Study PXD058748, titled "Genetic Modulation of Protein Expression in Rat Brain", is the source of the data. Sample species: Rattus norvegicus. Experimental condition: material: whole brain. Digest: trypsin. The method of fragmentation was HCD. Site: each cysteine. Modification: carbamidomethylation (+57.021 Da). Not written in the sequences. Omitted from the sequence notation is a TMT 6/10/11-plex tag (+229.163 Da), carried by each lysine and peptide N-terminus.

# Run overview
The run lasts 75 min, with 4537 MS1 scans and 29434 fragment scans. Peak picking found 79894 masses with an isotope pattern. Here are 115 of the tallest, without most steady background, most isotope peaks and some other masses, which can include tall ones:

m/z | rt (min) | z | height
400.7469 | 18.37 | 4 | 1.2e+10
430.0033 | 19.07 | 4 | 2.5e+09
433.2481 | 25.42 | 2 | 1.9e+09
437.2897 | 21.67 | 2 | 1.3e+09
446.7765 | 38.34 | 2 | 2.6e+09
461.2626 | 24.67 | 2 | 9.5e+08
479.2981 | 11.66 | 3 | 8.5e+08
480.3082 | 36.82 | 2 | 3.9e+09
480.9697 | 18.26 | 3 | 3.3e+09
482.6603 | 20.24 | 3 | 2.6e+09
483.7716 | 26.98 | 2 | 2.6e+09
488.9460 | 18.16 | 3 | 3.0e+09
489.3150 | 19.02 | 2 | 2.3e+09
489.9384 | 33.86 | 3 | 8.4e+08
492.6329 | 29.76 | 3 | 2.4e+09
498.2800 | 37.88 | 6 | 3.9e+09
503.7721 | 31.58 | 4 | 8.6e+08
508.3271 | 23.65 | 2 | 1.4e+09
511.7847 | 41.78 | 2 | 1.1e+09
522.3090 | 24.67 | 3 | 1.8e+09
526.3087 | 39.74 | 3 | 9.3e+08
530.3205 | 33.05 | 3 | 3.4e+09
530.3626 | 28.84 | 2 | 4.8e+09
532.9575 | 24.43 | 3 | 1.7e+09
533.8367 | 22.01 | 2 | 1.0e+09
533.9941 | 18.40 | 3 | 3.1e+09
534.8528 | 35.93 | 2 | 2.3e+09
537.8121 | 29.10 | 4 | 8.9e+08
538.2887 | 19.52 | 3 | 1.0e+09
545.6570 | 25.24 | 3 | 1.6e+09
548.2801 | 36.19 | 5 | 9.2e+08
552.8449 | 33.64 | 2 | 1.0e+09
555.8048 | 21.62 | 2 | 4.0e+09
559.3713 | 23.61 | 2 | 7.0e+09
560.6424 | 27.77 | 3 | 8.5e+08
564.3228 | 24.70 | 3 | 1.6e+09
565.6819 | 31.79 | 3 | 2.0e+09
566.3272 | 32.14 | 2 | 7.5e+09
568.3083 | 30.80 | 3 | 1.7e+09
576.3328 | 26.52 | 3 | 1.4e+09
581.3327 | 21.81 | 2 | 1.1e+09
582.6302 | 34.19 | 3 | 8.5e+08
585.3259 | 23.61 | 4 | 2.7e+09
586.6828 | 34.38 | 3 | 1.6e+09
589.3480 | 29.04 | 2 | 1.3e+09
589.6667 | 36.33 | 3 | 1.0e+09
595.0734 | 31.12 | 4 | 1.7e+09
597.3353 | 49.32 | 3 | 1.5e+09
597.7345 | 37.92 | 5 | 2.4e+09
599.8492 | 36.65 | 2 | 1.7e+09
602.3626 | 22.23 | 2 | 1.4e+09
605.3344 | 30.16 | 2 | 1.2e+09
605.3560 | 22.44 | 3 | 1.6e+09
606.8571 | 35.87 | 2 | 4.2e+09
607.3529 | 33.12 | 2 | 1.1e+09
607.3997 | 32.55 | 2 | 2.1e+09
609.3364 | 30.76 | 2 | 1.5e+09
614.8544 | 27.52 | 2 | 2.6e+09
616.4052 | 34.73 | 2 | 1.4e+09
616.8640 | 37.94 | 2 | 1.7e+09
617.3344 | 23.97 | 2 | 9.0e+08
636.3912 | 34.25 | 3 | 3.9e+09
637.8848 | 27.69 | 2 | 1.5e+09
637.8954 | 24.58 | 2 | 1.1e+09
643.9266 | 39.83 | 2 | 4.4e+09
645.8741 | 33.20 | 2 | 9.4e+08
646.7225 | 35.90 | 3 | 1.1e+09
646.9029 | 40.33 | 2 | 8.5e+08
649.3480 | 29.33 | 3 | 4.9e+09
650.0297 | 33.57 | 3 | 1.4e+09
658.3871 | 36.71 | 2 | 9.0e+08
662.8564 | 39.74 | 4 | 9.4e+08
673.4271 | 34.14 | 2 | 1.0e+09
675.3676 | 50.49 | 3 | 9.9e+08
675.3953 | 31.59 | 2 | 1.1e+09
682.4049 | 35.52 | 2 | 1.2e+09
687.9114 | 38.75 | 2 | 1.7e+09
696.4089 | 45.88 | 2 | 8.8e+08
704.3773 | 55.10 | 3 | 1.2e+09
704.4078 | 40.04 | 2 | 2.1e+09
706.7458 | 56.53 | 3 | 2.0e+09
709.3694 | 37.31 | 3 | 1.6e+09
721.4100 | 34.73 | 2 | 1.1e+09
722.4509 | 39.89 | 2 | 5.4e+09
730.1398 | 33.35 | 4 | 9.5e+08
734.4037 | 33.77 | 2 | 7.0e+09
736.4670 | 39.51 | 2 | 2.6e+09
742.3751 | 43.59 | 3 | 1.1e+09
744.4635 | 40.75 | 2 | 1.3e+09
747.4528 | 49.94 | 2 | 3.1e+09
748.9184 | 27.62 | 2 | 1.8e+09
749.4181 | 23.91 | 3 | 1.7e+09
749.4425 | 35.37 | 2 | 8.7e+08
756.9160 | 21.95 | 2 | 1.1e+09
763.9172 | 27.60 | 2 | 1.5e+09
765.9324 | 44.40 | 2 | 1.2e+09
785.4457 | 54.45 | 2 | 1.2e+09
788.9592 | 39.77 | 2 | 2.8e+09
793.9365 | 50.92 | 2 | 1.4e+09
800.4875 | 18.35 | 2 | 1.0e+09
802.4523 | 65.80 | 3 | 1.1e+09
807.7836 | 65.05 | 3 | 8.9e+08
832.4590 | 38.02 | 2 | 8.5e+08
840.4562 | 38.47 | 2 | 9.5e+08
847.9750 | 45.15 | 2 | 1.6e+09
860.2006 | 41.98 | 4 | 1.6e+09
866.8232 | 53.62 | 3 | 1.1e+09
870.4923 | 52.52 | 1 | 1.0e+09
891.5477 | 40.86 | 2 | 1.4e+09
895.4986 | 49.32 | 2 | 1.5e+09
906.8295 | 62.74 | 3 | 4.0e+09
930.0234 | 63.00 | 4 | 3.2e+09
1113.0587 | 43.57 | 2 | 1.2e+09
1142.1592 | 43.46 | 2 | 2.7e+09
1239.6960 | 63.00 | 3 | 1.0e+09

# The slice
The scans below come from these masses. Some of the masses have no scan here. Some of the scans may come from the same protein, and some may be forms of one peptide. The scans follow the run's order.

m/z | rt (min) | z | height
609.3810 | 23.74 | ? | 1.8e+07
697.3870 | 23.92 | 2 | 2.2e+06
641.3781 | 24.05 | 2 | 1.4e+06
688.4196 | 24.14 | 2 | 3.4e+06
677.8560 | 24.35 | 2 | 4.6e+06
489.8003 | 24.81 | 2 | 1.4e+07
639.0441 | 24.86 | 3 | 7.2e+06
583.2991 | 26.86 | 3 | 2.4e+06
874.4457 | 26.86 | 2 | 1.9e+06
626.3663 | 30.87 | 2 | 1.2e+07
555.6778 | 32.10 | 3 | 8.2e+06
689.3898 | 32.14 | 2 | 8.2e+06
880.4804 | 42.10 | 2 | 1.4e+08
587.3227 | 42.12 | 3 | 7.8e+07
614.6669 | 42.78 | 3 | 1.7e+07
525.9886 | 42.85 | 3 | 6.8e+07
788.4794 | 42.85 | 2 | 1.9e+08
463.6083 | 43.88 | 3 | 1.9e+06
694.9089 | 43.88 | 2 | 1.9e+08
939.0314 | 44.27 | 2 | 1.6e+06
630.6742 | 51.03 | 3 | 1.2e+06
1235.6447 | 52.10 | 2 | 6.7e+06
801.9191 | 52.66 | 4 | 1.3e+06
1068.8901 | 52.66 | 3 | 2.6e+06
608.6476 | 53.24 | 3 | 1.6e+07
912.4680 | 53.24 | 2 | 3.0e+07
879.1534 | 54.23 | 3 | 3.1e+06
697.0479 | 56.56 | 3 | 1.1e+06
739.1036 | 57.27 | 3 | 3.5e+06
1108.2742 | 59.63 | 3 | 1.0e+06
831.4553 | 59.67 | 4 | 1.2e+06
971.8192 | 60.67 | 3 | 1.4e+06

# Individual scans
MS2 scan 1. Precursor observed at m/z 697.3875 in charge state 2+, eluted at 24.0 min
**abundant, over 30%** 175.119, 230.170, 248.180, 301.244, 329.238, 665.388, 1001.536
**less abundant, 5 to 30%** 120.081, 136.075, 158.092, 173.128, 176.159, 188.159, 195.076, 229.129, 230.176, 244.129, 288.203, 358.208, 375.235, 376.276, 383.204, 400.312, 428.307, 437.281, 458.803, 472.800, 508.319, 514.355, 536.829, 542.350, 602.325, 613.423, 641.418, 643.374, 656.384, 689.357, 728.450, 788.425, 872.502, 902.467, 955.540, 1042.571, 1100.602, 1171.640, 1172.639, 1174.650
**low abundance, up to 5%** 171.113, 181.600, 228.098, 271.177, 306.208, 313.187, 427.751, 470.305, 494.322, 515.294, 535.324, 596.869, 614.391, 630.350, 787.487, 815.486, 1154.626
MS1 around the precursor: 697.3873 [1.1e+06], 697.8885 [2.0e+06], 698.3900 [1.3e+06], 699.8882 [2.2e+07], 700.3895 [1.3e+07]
Candidates, best first: {"VVNVSSGM[Oxidation]SLR": "99%"}
Marked peaks: 230.170 = intact tag; 665.388 = p-CH4SO^2; 329.238 = b1; 1001.536 = b8-H2O; 175.119 = y1; 301.244 = a1; 542.350 = b3; 428.307 = b2; 613.423 = a4; 641.418 = b4; 288.203 = y2; 728.450 = b5; 375.235 = y3; 902.467 = y9-CH4SO; 689.357 = y7-CH4SO; 872.502 = b7; 158.092 = y1-NH3; 955.540 = b8-CH4SO; 400.312 = a2; 514.355 = a3; 602.325 = y6-CH4SO; 1042.571 = b9-CH4SO; 358.208 = y3-NH3; 788.425 = y8-CH4SO; 815.486 = b6; 787.487 = a6; 271.177 = y2-NH3; 313.187 = internal-VNV; 515.294 = y5-CH4SO

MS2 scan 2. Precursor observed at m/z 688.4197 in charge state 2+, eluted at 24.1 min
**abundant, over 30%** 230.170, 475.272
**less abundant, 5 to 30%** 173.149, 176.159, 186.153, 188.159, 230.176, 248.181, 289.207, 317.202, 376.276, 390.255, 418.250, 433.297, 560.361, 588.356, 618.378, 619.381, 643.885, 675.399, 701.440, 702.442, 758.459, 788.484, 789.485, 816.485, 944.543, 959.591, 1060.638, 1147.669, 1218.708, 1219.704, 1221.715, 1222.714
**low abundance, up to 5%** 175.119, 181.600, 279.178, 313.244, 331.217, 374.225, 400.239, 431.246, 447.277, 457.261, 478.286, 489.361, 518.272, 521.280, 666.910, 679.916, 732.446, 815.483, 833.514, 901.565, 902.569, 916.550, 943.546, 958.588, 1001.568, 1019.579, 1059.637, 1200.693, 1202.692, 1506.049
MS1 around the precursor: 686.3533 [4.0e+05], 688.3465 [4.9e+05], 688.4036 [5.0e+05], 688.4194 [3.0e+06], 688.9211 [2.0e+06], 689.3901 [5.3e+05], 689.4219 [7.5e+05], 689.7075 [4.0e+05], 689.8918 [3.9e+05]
Candidates, best first: {"STGILGGQGK": "99%"}
Marked peaks: 230.170 = intact tag; 475.272 = b3; 588.356 = b4; 675.399 = y5; 560.361 = a4; 433.297 = y2; 317.202 = b1; 376.276 = y1; 788.484 = y6; 701.440 = b5; 418.250 = b2; 289.207 = a1; 390.255 = a2; 618.378 = y4; 758.459 = b6; 457.261 = b3-H2O; 958.588 = y8; 447.277 = a3; 1059.637 = y9; 902.569 = y7 iso1; 815.483 = b7; 901.565 = y7; 400.239 = b2-H2O; 943.546 = b8

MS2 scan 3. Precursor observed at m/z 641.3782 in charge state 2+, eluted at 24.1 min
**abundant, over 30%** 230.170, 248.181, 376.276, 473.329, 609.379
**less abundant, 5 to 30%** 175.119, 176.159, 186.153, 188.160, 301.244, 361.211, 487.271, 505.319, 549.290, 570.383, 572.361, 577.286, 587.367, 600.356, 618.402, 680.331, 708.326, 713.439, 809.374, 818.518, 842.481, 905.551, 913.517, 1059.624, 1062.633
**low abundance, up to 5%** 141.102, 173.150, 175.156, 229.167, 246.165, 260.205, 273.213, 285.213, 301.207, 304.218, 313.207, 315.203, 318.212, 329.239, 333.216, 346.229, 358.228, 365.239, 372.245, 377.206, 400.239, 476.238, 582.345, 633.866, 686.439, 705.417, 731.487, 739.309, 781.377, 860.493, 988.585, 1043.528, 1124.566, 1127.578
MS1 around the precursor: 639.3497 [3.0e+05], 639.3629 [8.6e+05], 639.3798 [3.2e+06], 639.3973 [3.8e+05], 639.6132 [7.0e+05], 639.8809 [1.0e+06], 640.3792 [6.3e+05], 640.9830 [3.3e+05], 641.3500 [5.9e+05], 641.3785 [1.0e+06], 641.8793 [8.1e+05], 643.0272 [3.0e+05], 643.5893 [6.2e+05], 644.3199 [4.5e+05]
Candidates, best first: {"M[Oxidation]SSLIEK": "45%", "M[Oxidation]SSILEK": "45%"}
Marked peaks for the first candidate: 230.170 = intact tag; 609.379 = p-CH4SO^2; 376.276 = y1; 505.319 = y2; 818.518 = y5; 600.356 = b4-CH4SO; 905.551 = y6; 713.439 = b5-CH4SO; 842.481 = b6-CH4SO; 618.402 = y3; 487.271 = b3-CH4SO; 731.487 = y4; 377.206 = b1; 400.239 = b2-CH4SO

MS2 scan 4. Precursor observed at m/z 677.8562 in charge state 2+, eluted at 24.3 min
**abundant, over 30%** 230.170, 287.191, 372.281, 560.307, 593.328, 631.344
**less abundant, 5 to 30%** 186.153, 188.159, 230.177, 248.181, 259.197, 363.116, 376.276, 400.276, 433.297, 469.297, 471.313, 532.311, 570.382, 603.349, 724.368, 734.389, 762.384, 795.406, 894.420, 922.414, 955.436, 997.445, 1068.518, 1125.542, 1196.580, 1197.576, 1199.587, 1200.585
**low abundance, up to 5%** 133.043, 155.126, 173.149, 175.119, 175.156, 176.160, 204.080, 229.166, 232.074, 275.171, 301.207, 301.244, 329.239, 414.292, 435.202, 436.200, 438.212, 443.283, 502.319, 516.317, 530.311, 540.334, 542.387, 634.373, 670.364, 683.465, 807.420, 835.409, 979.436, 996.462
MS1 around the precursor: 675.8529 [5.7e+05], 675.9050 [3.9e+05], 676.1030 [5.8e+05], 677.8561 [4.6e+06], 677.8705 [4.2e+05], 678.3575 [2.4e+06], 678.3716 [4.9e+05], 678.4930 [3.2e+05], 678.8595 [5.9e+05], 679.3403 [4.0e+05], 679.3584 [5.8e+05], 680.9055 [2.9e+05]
Candidates, best first: {"GICAMCGK": "99%"}
Marked peaks: 230.170 = intact tag; 287.191 = b1; 560.307 = b3; 372.281 = a2; 631.344 = b4; 593.328 = y3; 400.276 = b2; 433.297 = y2; 762.384 = b5; 724.368 = y4; 955.436 = y6; 603.349 = a4; 532.311 = a3; 376.276 = y1; 795.406 = y5; 894.420 = a6; 259.197 = a1; 922.414 = b6; 734.389 = a5; 1068.518 = y7; 363.116 = internal-CAM; 979.436 = b7; 204.080 = internal-CA-CO; 232.074 = internal-CA; 133.043 = imm C(cam)

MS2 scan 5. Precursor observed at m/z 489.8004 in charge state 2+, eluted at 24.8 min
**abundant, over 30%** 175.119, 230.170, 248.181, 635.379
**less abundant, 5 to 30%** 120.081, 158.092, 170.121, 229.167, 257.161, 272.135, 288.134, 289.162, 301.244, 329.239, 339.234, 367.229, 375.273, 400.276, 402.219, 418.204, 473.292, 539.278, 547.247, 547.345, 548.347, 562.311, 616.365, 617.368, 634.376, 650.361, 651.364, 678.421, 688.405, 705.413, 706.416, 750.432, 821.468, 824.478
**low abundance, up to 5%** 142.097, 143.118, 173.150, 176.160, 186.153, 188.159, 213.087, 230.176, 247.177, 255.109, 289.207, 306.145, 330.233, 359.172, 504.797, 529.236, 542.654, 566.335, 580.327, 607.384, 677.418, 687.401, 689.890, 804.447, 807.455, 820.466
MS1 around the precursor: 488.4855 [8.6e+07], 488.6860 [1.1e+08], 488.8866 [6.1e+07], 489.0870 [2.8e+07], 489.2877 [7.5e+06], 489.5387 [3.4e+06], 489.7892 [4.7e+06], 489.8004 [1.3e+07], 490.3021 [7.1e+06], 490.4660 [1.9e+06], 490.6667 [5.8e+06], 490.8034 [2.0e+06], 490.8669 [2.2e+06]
Candidates, best first: {"VAFSAVR": "80%"}
Marked peaks: 230.170 = intact tag; 175.119 = y1; 634.376 = b4; 400.276 = b2; 329.239 = b1; 158.092 = y1-NH3; 301.244 = a1; 547.345 = b3; 705.413 = b5; 257.161 = y2-NH3; 120.081 = imm F; 650.361 = y6; 616.365 = b4-H2O; 288.134 = internal-AFS-H2O; 677.418 = a5; 306.145 = internal-AFS; 687.401 = b5-H2O

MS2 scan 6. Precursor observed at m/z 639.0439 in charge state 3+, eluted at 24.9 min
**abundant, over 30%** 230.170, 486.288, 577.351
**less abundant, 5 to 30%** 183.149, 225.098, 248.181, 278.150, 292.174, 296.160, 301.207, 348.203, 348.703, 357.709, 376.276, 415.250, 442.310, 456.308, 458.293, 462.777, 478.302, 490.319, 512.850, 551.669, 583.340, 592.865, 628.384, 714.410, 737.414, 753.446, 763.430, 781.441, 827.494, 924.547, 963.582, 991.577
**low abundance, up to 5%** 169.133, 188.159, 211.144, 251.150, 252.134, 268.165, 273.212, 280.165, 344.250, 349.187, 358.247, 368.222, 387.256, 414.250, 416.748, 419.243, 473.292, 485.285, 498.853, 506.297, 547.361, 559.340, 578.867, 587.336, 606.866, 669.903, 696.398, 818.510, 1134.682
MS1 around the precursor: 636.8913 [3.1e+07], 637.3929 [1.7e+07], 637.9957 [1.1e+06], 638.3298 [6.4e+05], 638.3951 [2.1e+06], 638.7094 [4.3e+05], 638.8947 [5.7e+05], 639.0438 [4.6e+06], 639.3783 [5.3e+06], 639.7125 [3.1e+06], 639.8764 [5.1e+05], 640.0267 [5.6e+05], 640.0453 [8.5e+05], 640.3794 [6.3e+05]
Candidates, best first: {"ANAPPTPLPLHSNK": "99%"}
Marked peaks: 486.288 = b3; 577.351 = y3; 230.170 = intact tag; 415.250 = b2; 781.441 = b6; 458.293 = a3; 357.709 = y4^2; 714.410 = y4; 924.547 = y6; 763.430 = b6-H2O; 490.319 = y2; 376.276 = y1; 183.149 = internal-PL-CO; 348.703 = y4-H2O^2; 583.340 = b4; 278.150 = internal-PPT-H2O; 991.577 = b8; 301.207 = b1; 753.446 = a6; 462.777 = y6^2; 827.494 = y5; 963.582 = a8; 225.098 = internal-HS; 348.203 = internal-PLH; 296.160 = internal-PPT; 273.212 = a1; 506.297 = internal-PPTPL; 211.144 = internal-PL; 696.398 = y4-H2O; 251.150 = internal-LH; 387.256 = a2; 473.292 = y2-NH3; 414.250 = y5^2; 559.340 = y3-H2O; 1134.682 = y8

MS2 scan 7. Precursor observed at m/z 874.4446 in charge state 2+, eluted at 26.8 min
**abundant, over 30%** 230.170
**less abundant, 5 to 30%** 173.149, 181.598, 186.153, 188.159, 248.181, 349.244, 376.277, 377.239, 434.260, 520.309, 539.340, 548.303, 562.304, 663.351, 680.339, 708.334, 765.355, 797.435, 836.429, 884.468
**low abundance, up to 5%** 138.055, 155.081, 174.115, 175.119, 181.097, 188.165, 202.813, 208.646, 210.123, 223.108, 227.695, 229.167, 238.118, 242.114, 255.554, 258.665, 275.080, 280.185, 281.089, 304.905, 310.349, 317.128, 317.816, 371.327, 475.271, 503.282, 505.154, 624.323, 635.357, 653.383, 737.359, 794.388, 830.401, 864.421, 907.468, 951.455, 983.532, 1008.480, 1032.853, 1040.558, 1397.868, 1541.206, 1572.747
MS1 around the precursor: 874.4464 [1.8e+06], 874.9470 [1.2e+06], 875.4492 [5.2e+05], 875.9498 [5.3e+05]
Candidates, best first: {"FGNCGVSGSNYK": "99%"}
Marked peaks: 230.170 = intact tag; 349.244 = a1; 765.355 = b5; 376.277 = y1; 377.239 = b1; 548.303 = b3; 680.339 = a4; 836.429 = a6; 539.340 = y2; 434.260 = b2; 884.468 = y6; 520.309 = a3; 797.435 = y5; 708.334 = b4; 951.455 = b7; 653.383 = y3; 737.359 = a5; 864.421 = b6; 1008.480 = b8; 1040.558 = y8; 317.128 = internal-CGV; 983.532 = y7

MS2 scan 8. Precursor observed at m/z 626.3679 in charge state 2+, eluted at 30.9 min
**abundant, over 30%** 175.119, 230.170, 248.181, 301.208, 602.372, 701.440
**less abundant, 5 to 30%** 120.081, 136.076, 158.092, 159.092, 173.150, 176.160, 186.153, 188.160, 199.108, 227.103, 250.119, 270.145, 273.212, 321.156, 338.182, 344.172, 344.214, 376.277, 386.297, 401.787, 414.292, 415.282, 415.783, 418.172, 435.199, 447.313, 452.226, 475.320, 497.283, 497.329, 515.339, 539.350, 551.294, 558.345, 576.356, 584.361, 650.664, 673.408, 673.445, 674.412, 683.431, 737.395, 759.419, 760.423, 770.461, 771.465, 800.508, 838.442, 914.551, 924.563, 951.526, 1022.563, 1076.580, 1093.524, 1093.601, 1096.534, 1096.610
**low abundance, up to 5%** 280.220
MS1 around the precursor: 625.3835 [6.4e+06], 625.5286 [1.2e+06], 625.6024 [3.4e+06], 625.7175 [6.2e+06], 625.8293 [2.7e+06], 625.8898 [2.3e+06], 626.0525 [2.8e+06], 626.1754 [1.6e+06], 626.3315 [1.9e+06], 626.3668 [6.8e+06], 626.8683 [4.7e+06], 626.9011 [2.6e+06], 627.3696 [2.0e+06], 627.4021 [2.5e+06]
Candidates, best first: {"ALTSVVNYR": "99%"}
Marked peaks: 230.170 = intact tag; 602.372 = b4; 175.119 = y1; 701.440 = b5; 301.208 = b1; 584.361 = b4-H2O; 273.212 = a1; 136.076 = imm Y; 838.442 = y7; 515.339 = b3; 414.292 = b2; 158.092 = y1-NH3; 951.526 = y8; 683.431 = b5-H2O; 435.199 = y3-NH3; 800.508 = b6; 321.156 = y2-NH3; 673.445 = a5; 338.182 = y2; 497.329 = b3-H2O; 737.395 = y6; 914.551 = b7; 386.297 = a2; 452.226 = y3; 551.294 = y4

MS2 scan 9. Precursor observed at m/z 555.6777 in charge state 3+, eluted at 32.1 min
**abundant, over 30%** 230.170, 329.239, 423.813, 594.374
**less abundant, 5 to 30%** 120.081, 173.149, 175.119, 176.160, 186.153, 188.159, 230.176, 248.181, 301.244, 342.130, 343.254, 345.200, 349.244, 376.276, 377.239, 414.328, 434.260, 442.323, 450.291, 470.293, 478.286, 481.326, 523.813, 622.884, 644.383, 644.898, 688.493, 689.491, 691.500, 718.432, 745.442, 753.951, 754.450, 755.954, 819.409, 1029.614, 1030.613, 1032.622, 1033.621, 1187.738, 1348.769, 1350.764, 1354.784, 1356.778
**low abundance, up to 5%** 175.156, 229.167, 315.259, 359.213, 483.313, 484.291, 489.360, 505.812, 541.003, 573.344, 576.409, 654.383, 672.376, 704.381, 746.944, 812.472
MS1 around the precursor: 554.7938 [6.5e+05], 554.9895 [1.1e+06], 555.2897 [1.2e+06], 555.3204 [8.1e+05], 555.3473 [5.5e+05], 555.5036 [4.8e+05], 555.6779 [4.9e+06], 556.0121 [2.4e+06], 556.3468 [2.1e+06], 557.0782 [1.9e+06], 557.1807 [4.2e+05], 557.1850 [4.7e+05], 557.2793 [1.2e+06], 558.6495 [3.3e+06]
Candidates, best first: {"FTPEDLKK": "99%"}
Marked peaks: 230.170 = intact tag; 423.813 = y3^2; 594.374 = y6^2; 376.276 = y1; 377.239 = b1; 819.409 = b5; 478.286 = b2; 349.244 = a1; 120.081 = imm F; 644.898 = y7^2; 450.291 = a2; 1187.738 = y6; 481.326 = y4^2; 342.130 = internal-PED; 704.381 = b4; 812.472 = internal-PEDLK

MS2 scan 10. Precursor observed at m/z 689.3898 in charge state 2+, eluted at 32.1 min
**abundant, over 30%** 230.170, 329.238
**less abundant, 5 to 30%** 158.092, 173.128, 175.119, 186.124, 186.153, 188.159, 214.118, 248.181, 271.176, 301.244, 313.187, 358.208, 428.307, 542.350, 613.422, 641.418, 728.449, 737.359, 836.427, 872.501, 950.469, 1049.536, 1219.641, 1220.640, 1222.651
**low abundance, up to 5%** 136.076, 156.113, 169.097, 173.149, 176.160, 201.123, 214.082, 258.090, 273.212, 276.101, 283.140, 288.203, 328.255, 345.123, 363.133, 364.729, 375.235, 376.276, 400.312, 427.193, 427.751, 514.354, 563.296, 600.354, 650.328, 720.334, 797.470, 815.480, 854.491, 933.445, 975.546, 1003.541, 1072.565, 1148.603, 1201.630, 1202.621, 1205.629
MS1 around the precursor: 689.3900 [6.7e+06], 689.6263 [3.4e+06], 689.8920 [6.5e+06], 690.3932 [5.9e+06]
Compared with scan 1, the neutral mass is about 16.00 Da lighter. Recurring here: that scan's b3, b4, b5, b6, b7, y1, y2 and y3.
Candidates, best first: {"VVNVSSGMSLR": "99%"}
Marked peaks: 230.170 = intact tag; 329.238 = b1; 301.244 = a1; 542.350 = b3; 175.119 = y1; 428.307 = b2; 214.118 = internal-VN; 1049.536 = y10; 872.501 = b7; 641.418 = b4; 173.128 = internal-SL-CO; 158.092 = y1-NH3; 950.469 = y9; 737.359 = y7; 728.449 = b5; 186.124 = internal-VN-CO; 358.208 = y3-NH3; 613.422 = a4; 271.176 = y2-NH3; 836.427 = y8; 313.187 = internal-VNV; 288.203 = y2; 563.296 = y5; 815.480 = b6; 400.312 = a2; 854.491 = b7-H2O; 933.445 = y9-NH3; 375.235 = y3; 514.354 = a3; 650.328 = y6; 797.470 = b6-H2O; 1003.541 = b8; 276.101 = internal-SGM; 258.090 = internal-SGM-H2O; 363.133 = internal-SSGM; 201.123 = internal-SL; 975.546 = a8; 1072.565 = b9-H2O; 720.334 = y7-NH3

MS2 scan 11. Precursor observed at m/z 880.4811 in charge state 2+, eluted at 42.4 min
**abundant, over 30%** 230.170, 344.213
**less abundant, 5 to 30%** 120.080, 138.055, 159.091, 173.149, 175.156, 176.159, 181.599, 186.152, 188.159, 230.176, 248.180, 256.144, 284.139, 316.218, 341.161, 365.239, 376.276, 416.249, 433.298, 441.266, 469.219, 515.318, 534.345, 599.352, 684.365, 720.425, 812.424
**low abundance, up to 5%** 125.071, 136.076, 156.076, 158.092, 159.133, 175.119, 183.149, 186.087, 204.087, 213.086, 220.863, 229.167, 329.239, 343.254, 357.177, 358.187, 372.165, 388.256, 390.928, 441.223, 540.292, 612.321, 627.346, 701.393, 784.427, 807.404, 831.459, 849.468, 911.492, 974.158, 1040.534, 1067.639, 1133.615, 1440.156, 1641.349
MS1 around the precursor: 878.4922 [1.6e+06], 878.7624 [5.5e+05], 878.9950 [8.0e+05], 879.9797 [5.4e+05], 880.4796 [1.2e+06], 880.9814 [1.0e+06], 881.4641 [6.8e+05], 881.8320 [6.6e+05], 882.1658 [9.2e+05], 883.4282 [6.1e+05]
Candidates, best first: {"NPWGQVEWTGK": "99%"}
Marked peaks: 230.170 = intact tag; 344.213 = b1; 376.276 = y1; 316.218 = a1; 433.298 = y2; 534.345 = y3; 720.425 = y4; 159.091 = imm W; 812.424 = b5; 441.266 = b2; 684.365 = b4; 469.219 = internal-PWGQ; 599.352 = a3; 341.161 = internal-PWG; 849.468 = y5; 911.492 = b6; 627.346 = b3; 372.165 = internal-WGQ; 1040.534 = b7; 357.177 = internal-QVE; 784.427 = a5; 1133.615 = y8; 831.459 = y5-H2O

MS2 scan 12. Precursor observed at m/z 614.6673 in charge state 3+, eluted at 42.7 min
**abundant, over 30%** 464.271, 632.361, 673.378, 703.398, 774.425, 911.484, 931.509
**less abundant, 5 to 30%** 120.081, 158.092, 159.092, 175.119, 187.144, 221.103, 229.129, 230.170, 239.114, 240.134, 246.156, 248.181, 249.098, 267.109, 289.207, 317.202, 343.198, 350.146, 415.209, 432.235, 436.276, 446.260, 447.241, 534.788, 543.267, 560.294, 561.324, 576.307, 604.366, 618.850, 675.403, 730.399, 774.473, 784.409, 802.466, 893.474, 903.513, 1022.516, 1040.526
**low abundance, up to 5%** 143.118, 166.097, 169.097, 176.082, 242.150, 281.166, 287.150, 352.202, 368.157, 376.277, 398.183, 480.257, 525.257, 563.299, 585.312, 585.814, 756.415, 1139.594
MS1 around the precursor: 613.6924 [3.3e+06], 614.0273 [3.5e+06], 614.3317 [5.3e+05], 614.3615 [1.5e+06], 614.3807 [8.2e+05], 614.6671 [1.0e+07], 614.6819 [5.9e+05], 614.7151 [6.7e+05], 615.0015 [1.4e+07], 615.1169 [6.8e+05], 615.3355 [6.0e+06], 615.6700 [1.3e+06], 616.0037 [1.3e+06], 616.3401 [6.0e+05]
Candidates, best first: {"SFPAAVEHTIQWAR": "99%"}
Marked peaks: 703.398 = b5; 464.271 = b2; 632.361 = b4; 774.425 = y6; 673.378 = y5; 931.509 = b7; 911.484 = y7; 317.202 = b1; 175.119 = y1; 802.466 = b6; 675.403 = a5; 230.170 = intact tag; 560.294 = y4; 1040.526 = y8; 436.276 = a2; 604.366 = a4; 267.109 = internal-EH; 221.103 = internal-HT-H2O; 432.235 = y3; 239.114 = internal-HT; 249.098 = internal-EH-H2O; 447.241 = y7-H2O^2; 415.209 = y3-NH3; 120.081 = imm F; 240.134 = internal-PAA; 159.092 = imm W; 534.788 = b8^2; 350.146 = internal-EHT-H2O; 343.198 = internal-TIQ; 229.129 = y2-NH3; 1022.516 = y8-H2O; 246.156 = y2; 561.324 = b3; 446.260 = b2-H2O; 576.307 = b9-H2O^2; 774.473 = a6; 158.092 = y1-NH3; 543.267 = y4-NH3; 893.474 = y7-H2O; 289.207 = a1; 903.513 = a7; 1139.594 = y9; 242.150 = internal-IQ; 585.814 = b9^2 iso1; 756.415 = y6-H2O; 368.157 = internal-EHT; 585.312 = b9^2; 480.257 = internal-HTIQ; 169.097 = internal-PA

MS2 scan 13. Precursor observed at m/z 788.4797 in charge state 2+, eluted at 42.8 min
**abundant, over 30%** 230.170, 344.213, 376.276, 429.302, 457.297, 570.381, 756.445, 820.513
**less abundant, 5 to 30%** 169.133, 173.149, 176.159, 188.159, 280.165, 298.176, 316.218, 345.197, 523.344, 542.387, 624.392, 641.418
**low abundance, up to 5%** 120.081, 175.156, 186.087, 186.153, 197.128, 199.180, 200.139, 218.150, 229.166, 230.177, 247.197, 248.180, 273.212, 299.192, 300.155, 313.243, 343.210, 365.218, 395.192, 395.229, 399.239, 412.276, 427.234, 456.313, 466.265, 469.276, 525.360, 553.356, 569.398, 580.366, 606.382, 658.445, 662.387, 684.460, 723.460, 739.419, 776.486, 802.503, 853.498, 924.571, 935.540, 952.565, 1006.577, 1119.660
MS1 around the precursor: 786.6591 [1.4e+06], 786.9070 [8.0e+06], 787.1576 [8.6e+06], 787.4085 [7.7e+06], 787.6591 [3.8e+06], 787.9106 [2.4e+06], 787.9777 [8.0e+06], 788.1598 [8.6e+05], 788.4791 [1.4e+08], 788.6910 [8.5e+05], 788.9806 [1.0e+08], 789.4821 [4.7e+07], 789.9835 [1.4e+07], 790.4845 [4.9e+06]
Candidates, best first: {"NIIADPVTFK": "99%"}
Marked peaks: 344.213 = b1; 230.170 = intact tag; 457.297 = b2; 820.513 = y5; 756.445 = b5; 429.302 = a2; 570.381 = b3; 376.276 = y1; 624.392 = y3; 523.344 = y2; 316.218 = a1; 641.418 = b4; 298.176 = internal-PVT; 542.387 = a3; 169.133 = internal-PV-CO; 280.165 = internal-PVT-H2O; 739.419 = b5-NH3; 1006.577 = y7; 935.540 = y6; 723.460 = y4; 197.128 = internal-PV; 802.503 = y5-H2O; 1119.660 = y8; 952.565 = b7; 853.498 = b6; 120.081 = imm F; 606.382 = y3-H2O; 924.571 = a7; 300.155 = internal-IAD; 553.356 = b3-NH3

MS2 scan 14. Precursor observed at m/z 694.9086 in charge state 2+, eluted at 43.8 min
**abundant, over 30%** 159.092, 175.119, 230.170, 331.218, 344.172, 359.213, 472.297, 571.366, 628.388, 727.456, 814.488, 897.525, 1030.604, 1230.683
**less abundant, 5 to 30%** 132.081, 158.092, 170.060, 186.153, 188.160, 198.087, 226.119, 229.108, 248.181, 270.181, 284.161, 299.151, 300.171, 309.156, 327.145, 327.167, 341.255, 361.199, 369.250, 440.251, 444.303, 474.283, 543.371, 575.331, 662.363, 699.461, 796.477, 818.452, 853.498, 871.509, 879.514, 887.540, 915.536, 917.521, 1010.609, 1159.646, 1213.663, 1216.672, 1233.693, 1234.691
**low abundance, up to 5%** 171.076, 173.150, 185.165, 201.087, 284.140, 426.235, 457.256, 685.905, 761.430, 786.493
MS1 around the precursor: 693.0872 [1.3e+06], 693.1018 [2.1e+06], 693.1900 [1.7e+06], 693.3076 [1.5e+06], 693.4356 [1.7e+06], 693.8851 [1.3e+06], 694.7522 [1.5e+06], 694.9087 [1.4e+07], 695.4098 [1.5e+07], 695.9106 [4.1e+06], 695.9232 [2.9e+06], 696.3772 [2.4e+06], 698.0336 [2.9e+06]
Candidates, best first: {"EIVGVSTIWR": "99%"}
Marked peaks: 359.213 = b1; 628.388 = b4; 230.170 = intact tag; 175.119 = y1; 472.297 = b2; 159.092 = imm W; 331.218 = a1; 571.366 = b3; 727.456 = b5; 344.172 = y2-NH3; 1030.604 = y9; 814.488 = b6; 897.525 = b7-H2O; 818.452 = y7; 796.477 = b6-H2O; 917.521 = y8; 444.303 = a2; 361.199 = y2; 915.536 = b7; 699.461 = a5; 158.092 = y1-NH3; 270.181 = internal-IVG; 474.283 = y3; 662.363 = y5; 543.371 = a3; 887.540 = a7; 575.331 = y4; 369.250 = internal-IVGV; 300.171 = internal-IW; 1010.609 = b8-H2O; 457.256 = y3-NH3; 761.430 = y6; 685.905 = p-H2O^2; 786.493 = a6

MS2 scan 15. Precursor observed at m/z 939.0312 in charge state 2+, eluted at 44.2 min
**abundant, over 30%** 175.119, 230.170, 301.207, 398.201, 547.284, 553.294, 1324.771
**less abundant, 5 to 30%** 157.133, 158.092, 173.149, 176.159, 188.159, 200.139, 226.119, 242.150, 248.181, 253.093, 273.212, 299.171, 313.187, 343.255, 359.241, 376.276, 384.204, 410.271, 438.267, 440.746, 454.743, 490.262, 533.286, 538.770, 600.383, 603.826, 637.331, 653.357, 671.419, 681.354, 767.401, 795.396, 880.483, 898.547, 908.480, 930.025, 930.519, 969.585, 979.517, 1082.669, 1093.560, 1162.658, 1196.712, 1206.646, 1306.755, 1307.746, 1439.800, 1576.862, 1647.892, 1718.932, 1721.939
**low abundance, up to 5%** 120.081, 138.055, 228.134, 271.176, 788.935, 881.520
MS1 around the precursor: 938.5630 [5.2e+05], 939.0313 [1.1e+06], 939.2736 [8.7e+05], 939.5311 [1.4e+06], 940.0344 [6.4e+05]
Candidates, best first: {"AHDQNLANLALQALR": "99%"}
Marked peaks: 230.170 = intact tag; 553.294 = b3; 1324.771 = y12; 301.207 = b1; 547.284 = b8^2; 175.119 = y1; 273.212 = a1; 603.826 = b9^2; 795.396 = b5; 1439.800 = y13; 490.262 = b7^2; 969.585 = y9; 438.267 = b2; 1093.560 = b8; 410.271 = a2; 1196.712 = y11; 253.093 = internal-HD; 930.519 = p-NH3^2; 1082.669 = y10; 1307.746 = y12-NH3; 979.517 = b7; 898.547 = y8; 299.171 = internal-NLA; 908.480 = b6; 1576.862 = y14; 681.354 = b4; 359.241 = y3; 1206.646 = b9; 930.025 = p-H2O^2; 200.139 = internal-NL-CO; 880.483 = a6; 767.401 = a5; 538.770 = b8-NH3^2; 242.150 = internal-LQ; 158.092 = y1-NH3; 671.419 = y6; 600.383 = y5; 653.357 = a4; 313.187 = internal-ALQ; 788.935 = y14^2; 881.520 = y8-NH3; 228.134 = internal-NL; 271.176 = y2-NH3

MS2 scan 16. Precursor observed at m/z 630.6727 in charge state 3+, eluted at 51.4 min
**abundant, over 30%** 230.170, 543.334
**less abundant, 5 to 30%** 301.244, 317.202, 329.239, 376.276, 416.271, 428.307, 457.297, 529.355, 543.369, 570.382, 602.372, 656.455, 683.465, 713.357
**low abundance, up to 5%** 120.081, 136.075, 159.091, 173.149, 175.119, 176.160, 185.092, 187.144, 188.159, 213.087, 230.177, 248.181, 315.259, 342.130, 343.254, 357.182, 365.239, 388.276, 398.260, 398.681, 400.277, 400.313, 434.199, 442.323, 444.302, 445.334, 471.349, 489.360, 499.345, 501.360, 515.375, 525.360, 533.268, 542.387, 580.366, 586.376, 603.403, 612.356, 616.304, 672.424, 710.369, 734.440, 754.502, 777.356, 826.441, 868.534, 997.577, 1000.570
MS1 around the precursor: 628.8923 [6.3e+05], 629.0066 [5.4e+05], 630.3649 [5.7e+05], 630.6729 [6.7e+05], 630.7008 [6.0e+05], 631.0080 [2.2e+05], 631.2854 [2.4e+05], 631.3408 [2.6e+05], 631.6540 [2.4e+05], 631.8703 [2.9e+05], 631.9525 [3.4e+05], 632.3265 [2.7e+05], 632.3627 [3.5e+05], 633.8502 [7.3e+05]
Candidates, best first: {"VQLIAMDLPM[Oxidation]VSGDR": "99%"}
Marked peaks: 230.170 = intact tag; 329.239 = b1; 301.244 = a1; 570.382 = b3; 713.357 = y7-CH4SO; 457.297 = b2; 683.465 = b4; 1000.570 = b7; 175.119 = y1; 754.502 = b5; 533.268 = y5; 777.356 = y7; 616.304 = y6-CH4SO; 542.387 = a3; 434.199 = y4; 826.441 = y8-CH4SO

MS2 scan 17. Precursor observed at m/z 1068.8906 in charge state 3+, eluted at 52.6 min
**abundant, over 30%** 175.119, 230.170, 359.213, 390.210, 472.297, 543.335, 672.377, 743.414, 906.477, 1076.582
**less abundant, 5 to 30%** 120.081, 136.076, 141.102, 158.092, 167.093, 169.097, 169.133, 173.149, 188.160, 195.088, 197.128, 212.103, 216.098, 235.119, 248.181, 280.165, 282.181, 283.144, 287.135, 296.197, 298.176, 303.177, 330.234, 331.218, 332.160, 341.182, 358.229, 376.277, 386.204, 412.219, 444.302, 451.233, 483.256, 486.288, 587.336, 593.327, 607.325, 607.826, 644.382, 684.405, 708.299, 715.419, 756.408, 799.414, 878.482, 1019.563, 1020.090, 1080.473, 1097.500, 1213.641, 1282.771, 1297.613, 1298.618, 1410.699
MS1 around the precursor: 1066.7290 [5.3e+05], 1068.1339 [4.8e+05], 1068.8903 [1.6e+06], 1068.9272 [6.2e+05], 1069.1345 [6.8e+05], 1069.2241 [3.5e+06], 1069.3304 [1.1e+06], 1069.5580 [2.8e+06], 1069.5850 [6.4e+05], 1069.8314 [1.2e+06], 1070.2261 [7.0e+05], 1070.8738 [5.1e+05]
Candidates, best first: {"EIAEAYLGHPVTNAVITVPAYFNDSQR": "99%"}
Marked peaks: 743.414 = b5; 230.170 = intact tag; 672.377 = b4; 906.477 = b6; 1076.582 = b8; 390.210 = y3; 359.213 = b1; 175.119 = y1; 472.297 = b2; 543.335 = b3; 136.076 = imm Y; 169.133 = internal-PV-CO; 1019.563 = b7; 1097.500 = y9; 167.093 = internal-GH-CO; 483.256 = internal-PVTNA; 332.160 = internal-PAY; 331.218 = a1; 169.097 = internal-PA; 878.482 = a6; 287.135 = internal-TNA; 216.098 = internal-TN; 197.128 = internal-PV; 412.219 = internal-PVTN; 141.102 = internal-PA-CO; 644.382 = a4; 715.419 = a5; 298.176 = internal-PVT; 444.302 = a2; 235.119 = internal-HP; 607.826 = b9^2 iso1; 386.204 = internal-VTNA; 120.081 = imm F; 158.092 = y1-NH3; 280.165 = internal-PVT-H2O; 607.325 = b9^2; 195.088 = internal-GH; 708.299 = internal-PAYFND; 1298.618 = y11 iso1; 1410.699 = y12; 1297.613 = y11; 1080.473 = y9-NH3; 303.177 = y2; 1213.641 = b9

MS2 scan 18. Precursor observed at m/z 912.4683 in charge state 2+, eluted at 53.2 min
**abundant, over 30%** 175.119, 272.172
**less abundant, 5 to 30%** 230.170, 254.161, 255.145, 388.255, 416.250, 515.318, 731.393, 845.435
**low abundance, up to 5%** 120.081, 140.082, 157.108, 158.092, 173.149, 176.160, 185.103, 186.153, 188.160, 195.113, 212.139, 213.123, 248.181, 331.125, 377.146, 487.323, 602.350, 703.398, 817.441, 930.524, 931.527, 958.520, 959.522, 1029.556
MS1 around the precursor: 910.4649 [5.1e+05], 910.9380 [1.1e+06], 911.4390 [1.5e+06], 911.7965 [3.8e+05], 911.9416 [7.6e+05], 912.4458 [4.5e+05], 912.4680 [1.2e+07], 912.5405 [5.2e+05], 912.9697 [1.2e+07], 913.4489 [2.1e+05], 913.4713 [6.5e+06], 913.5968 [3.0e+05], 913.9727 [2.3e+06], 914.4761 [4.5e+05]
Candidates, best first: {"WVSENIAFFGGDPR": "99%"}
Marked peaks: 272.172 = y2; 175.119 = y1; 230.170 = intact tag; 416.250 = b1; 255.145 = y2-NH3; 845.435 = b5; 515.318 = b2; 388.255 = a1; 731.393 = b4; 254.161 = y2-H2O; 158.092 = y1-NH3; 602.350 = b3; 120.081 = imm F; 959.522 = b6 iso1; 958.520 = b6; 1029.556 = b7; 817.441 = a5; 487.323 = a2; 703.398 = a4; 931.527 = a6 iso1; 930.524 = a6; 331.125 = internal-SEN; 157.108 = y1-H2O; 377.146 = internal-FGGD

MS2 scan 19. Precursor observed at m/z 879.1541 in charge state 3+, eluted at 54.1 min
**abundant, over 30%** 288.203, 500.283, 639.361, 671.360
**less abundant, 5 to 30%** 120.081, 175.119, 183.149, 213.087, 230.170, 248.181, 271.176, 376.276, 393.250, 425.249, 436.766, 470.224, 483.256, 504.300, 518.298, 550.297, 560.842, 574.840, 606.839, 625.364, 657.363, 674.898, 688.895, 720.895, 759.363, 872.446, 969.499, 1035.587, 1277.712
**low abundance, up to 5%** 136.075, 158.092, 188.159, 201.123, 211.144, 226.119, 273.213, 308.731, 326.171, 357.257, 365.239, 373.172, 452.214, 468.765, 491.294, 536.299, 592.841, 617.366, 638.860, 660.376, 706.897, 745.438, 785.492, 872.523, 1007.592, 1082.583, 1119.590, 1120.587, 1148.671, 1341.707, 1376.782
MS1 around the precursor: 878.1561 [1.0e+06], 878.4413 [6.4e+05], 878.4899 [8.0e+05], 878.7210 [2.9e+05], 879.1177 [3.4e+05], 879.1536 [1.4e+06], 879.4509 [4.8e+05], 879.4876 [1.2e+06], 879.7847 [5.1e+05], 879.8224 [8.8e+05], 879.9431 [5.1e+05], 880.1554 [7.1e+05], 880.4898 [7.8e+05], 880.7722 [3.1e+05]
Candidates, best first: {"M[Oxidation]KDSYIEVLLPLGSDPDLR": "99%"}
Marked peaks: 288.203 = y2; 639.361 = y12-NH3^2; 500.283 = y4; 671.360 = b7^2; 230.170 = intact tag; 969.499 = y9; 175.119 = y1; 183.149 = internal-LP-CO; 550.297 = b5^2; 1277.712 = y12-NH3; 483.256 = y4-NH3; 720.895 = b8^2; 213.087 = internal-DP; 606.839 = b6^2; 759.363 = y7; 470.224 = internal-PLGSD; 271.176 = y2-NH3; 872.446 = y8; 425.249 = b3^2; 1035.587 = b5-CH4SO; 638.860 = y12-H2O^2; 785.492 = b3-CH4SO; 1082.583 = y10; 468.765 = b4^2; 872.523 = b4-CH4SO; 158.092 = y1-NH3; 136.075 = imm Y; 326.171 = internal-PDL; 211.144 = internal-LP; 1376.782 = b8-CH4SO; 1148.671 = b6-CH4SO; 373.172 = internal-LGSD; 1341.707 = b7

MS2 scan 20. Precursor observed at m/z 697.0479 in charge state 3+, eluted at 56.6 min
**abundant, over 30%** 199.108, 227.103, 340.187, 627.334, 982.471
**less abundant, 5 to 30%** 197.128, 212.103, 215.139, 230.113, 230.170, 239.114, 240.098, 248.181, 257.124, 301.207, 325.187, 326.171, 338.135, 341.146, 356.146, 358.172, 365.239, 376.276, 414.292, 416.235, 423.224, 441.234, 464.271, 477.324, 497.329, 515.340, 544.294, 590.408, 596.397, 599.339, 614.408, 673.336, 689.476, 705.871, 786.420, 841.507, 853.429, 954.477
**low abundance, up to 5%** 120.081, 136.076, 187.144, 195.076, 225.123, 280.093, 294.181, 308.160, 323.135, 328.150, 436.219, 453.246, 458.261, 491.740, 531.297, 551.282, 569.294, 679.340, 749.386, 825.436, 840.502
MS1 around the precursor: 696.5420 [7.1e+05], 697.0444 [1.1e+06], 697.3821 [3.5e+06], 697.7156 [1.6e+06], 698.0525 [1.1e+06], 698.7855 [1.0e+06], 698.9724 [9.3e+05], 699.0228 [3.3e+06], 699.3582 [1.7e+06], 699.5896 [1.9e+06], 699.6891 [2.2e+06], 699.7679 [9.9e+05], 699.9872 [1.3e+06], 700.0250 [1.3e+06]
Candidates, best first: {"SFYPEEISSMVLTK": "99%"}
Marked peaks: 627.334 = b3; 982.471 = b6; 477.324 = y2; 230.170 = intact tag; 590.408 = y3; 853.429 = b5; 376.276 = y1; 464.271 = b2; 356.146 = internal-PEE; 689.476 = y4; 599.339 = a3; 338.135 = internal-PEE-H2O; 954.477 = a6; 136.076 = imm Y; 120.081 = imm F; 825.436 = a5

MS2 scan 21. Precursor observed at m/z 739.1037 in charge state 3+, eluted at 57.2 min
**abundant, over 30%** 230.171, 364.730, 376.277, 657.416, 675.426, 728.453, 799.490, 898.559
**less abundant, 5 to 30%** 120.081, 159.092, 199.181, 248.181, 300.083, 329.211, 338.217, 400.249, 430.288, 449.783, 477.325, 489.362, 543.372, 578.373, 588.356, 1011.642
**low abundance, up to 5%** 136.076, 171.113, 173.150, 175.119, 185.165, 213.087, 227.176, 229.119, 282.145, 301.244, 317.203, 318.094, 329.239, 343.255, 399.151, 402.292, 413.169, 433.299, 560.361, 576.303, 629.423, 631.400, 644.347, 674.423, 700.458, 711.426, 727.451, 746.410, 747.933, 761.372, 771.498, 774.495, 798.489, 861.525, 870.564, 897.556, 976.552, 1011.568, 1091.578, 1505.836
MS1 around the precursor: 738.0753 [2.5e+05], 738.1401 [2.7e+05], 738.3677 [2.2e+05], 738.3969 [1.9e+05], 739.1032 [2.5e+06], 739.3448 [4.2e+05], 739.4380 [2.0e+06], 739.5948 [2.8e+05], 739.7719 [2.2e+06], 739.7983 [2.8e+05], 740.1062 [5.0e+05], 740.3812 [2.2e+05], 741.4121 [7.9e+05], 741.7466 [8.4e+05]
Candidates, best first: {"SILNAAVLIDDSVPTTK": "99%"}
Marked peaks: 675.426 = y4; 799.490 = b6; 898.559 = b7; 728.453 = b5; 657.416 = b4; 376.277 = y1; 230.171 = intact tag; 477.325 = y2; 1011.642 = b8; 578.373 = y3; 430.288 = b2; 543.372 = b3; 199.181 = internal-IL-CO; 300.083 = internal-DDS-H2O; 329.211 = y4-H2O^2; 338.217 = y4^2; 870.564 = a7; 774.495 = y5; 700.458 = a5; 317.203 = b1; 171.113 = internal-AV; 229.119 = internal-ID; 861.525 = y6; 771.498 = a6; 560.361 = y3-H2O; 402.292 = a2; 711.426 = b5-NH3; 227.176 = internal-IL; 976.552 = y7; 1091.578 = y8; 318.094 = internal-DDS; 629.423 = a4

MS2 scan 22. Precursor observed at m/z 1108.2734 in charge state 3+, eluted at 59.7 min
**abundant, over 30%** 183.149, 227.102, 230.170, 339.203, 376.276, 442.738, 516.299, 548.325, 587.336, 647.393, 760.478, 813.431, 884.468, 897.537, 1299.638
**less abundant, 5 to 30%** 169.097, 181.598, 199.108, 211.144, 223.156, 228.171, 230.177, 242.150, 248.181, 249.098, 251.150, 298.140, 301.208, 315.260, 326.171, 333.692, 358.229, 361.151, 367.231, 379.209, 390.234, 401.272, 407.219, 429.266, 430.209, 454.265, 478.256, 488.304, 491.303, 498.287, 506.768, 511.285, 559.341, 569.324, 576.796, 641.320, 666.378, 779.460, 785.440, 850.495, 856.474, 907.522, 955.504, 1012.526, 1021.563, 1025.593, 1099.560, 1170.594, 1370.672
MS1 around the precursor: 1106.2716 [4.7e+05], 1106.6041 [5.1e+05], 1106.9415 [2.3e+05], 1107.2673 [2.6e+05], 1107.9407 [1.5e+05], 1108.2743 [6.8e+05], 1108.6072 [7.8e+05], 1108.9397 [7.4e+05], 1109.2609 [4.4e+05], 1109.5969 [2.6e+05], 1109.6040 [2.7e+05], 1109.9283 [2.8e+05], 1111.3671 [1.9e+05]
Candidates, best first: {"AGASAPEAAGSAEAPLQYSLLLQHLVGDK": "99%"}
Marked peaks: 587.336 = b5; 230.170 = intact tag; 376.276 = y1; 548.325 = y3; 516.299 = b4; 813.431 = b7; 647.393 = y4; 339.203 = internal-PLQ; 227.102 = internal-PE; 884.468 = b8; 897.537 = y6; 760.478 = y5; 1299.638 = b13; 183.149 = internal-PL-CO; 559.341 = a5; 429.266 = b3; 1370.672 = b14; 666.378 = b6-H2O; 955.504 = b9; 298.140 = internal-APE; 1012.526 = b10; 211.144 = internal-PL; 379.209 = internal-LQH; 569.324 = b5-H2O; 199.108 = internal-PE-CO; 251.150 = internal-HL; 1025.593 = y7; 1170.594 = b12; 1099.560 = b11; 488.304 = a4; 856.474 = a8; 401.272 = a3; 358.229 = b2; 491.303 = y2; 169.097 = internal-AP; 242.150 = internal-LQ; 301.208 = b1; 785.440 = a7; 223.156 = internal-HL-CO; 498.287 = b4-H2O

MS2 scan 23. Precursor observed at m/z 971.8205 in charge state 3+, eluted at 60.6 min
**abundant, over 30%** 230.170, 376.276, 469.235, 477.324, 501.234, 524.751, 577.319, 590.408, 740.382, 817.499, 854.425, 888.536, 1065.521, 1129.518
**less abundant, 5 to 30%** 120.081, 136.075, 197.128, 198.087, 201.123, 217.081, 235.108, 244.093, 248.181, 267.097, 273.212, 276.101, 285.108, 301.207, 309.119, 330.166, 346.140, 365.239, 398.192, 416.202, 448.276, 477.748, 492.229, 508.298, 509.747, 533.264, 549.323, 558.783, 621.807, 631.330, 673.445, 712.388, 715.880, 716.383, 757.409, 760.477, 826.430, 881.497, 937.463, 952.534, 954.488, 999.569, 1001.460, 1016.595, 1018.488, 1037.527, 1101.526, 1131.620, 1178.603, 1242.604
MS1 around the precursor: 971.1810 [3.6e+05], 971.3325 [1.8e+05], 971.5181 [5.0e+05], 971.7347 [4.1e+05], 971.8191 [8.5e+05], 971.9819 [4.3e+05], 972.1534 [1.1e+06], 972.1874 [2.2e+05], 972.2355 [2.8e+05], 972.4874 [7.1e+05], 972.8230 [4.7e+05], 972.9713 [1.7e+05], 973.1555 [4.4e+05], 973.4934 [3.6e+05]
Candidates, best first: {"AFEYNM[Oxidation]QIFSELDQAGSM[Oxidation]LTK": "99%"}
Marked peaks: 854.425 = b5; 230.170 = intact tag; 577.319 = b3; 376.276 = y1; 817.499 = y6-CH4SO; 740.382 = b4; 477.324 = y2; 1065.521 = b7-CH4SO; 1129.518 = b7; 590.408 = y3; 888.536 = y7-CH4SO; 120.081 = imm F; 1001.460 = b6; 136.075 = imm Y; 301.207 = b1; 937.463 = b6-CH4SO; 760.477 = y5-CH4SO; 448.276 = b2; 673.445 = y4-CH4SO; 549.323 = a3; 217.081 = internal-SE; 881.497 = y6; 826.430 = a5; 1131.620 = y9-CH4SO; 712.388 = a4; 1242.604 = b8; 1101.526 = a7; 276.101 = internal-M[Oxidation]Q; 952.534 = y7; 1178.603 = y9-NH3; 244.093 = internal-DQ; 235.108 = internal-FS; 273.212 = a1; 330.166 = internal-SEL; 1016.595 = y8-CH4SO

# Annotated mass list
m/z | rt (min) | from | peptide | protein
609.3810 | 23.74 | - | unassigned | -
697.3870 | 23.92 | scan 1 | VVNVSSGM[Oxidation]SLR | a variant or close relative of Cbr1
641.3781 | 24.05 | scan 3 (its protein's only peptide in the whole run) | M[Oxidation]SSLIEK (I or L uncertain) | Cmklr1 (rests on one peptide)
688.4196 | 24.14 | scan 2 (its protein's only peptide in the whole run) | STGILGGQGK | Pikfyve (rests on one peptide)
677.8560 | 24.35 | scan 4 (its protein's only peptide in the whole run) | GICAMCGK | Cript (rests on one peptide)
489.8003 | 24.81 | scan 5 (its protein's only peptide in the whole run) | VAFSAVR (uncertain) | Cbln4, if the peptide is right (rests on one peptide)
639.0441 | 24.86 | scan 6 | ANAPPTPLPLHSNK | Wipf2
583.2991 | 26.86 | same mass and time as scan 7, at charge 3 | FGNCGVSGSNYK | Adam9
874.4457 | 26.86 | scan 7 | FGNCGVSGSNYK | Adam9
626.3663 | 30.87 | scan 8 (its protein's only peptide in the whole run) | ALTSVVNYR | Cul2 (rests on one peptide)
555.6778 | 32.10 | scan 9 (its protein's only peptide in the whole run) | FTPEDLKK | Cep41 (rests on one peptide)
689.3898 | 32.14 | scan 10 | VVNVSSGMSLR | a variant or close relative of Cbr1
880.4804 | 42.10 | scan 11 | NPWGQVEWTGK | Capn2
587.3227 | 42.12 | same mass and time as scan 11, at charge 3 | NPWGQVEWTGK | Capn2
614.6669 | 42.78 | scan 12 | SFPAAVEHTIQWAR | Uba6
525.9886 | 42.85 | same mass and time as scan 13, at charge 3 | NIIADPVTFK | Nrxn3 (or a close relative)
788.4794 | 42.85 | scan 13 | NIIADPVTFK | Nrxn3 (or a close relative)
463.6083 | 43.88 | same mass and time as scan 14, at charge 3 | EIVGVSTIWR | Acot9
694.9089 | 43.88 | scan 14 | EIVGVSTIWR | Acot9
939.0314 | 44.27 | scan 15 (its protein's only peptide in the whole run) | AHDQNLANLALQALR | Gjc2 (rests on one peptide)
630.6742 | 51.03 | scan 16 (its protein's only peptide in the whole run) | VQLIAMDLPM[Oxidation]VSGDR | Scn2a (or a close relative) (rests on one peptide)
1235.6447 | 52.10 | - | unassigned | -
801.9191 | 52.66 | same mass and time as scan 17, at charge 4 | EIAEAYLGHPVTNAVITVPAYFNDSQR | Hspa1b
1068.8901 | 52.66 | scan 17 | EIAEAYLGHPVTNAVITVPAYFNDSQR | Hspa1b
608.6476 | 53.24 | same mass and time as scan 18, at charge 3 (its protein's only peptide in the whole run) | WVSENIAFFGGDPR | Nlgn3 (rests on one peptide)
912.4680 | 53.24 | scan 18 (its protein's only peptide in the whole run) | WVSENIAFFGGDPR | Nlgn3 (rests on one peptide)
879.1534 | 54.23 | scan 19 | M[Oxidation]KDSYIEVLLPLGSDPDLR | Acot9
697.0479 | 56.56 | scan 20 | SFYPEEISSMVLTK | Hspa1b
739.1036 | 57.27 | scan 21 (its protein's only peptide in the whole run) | SILNAAVLIDDSVPTTK | Ubxn2b (rests on one peptide)
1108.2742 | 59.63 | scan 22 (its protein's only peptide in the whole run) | AGASAPEAAGSAEAPLQYSLLLQHLVGDK | Timm22 (rests on one peptide)
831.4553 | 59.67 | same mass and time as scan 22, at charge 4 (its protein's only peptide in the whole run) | AGASAPEAAGSAEAPLQYSLLLQHLVGDK | Timm22 (rests on one peptide)
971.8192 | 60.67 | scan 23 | AFEYNM[Oxidation]QIFSELDQAGSM[Oxidation]LTK | Hmox2

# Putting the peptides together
- Scans 14 and 19: 2 peptides of Acyl-CoA thioesterase 9 (Acot9, F7ETS0). These scans cover residues 45-54 and 82-100 of its 445 residues.
- Scans 17 and 20: 2 peptides of Heat shock 70 kDa protein 1B (Hspa1b, P0DMW1). These scans cover residues 113-126 and 129-155 of its 641 residues.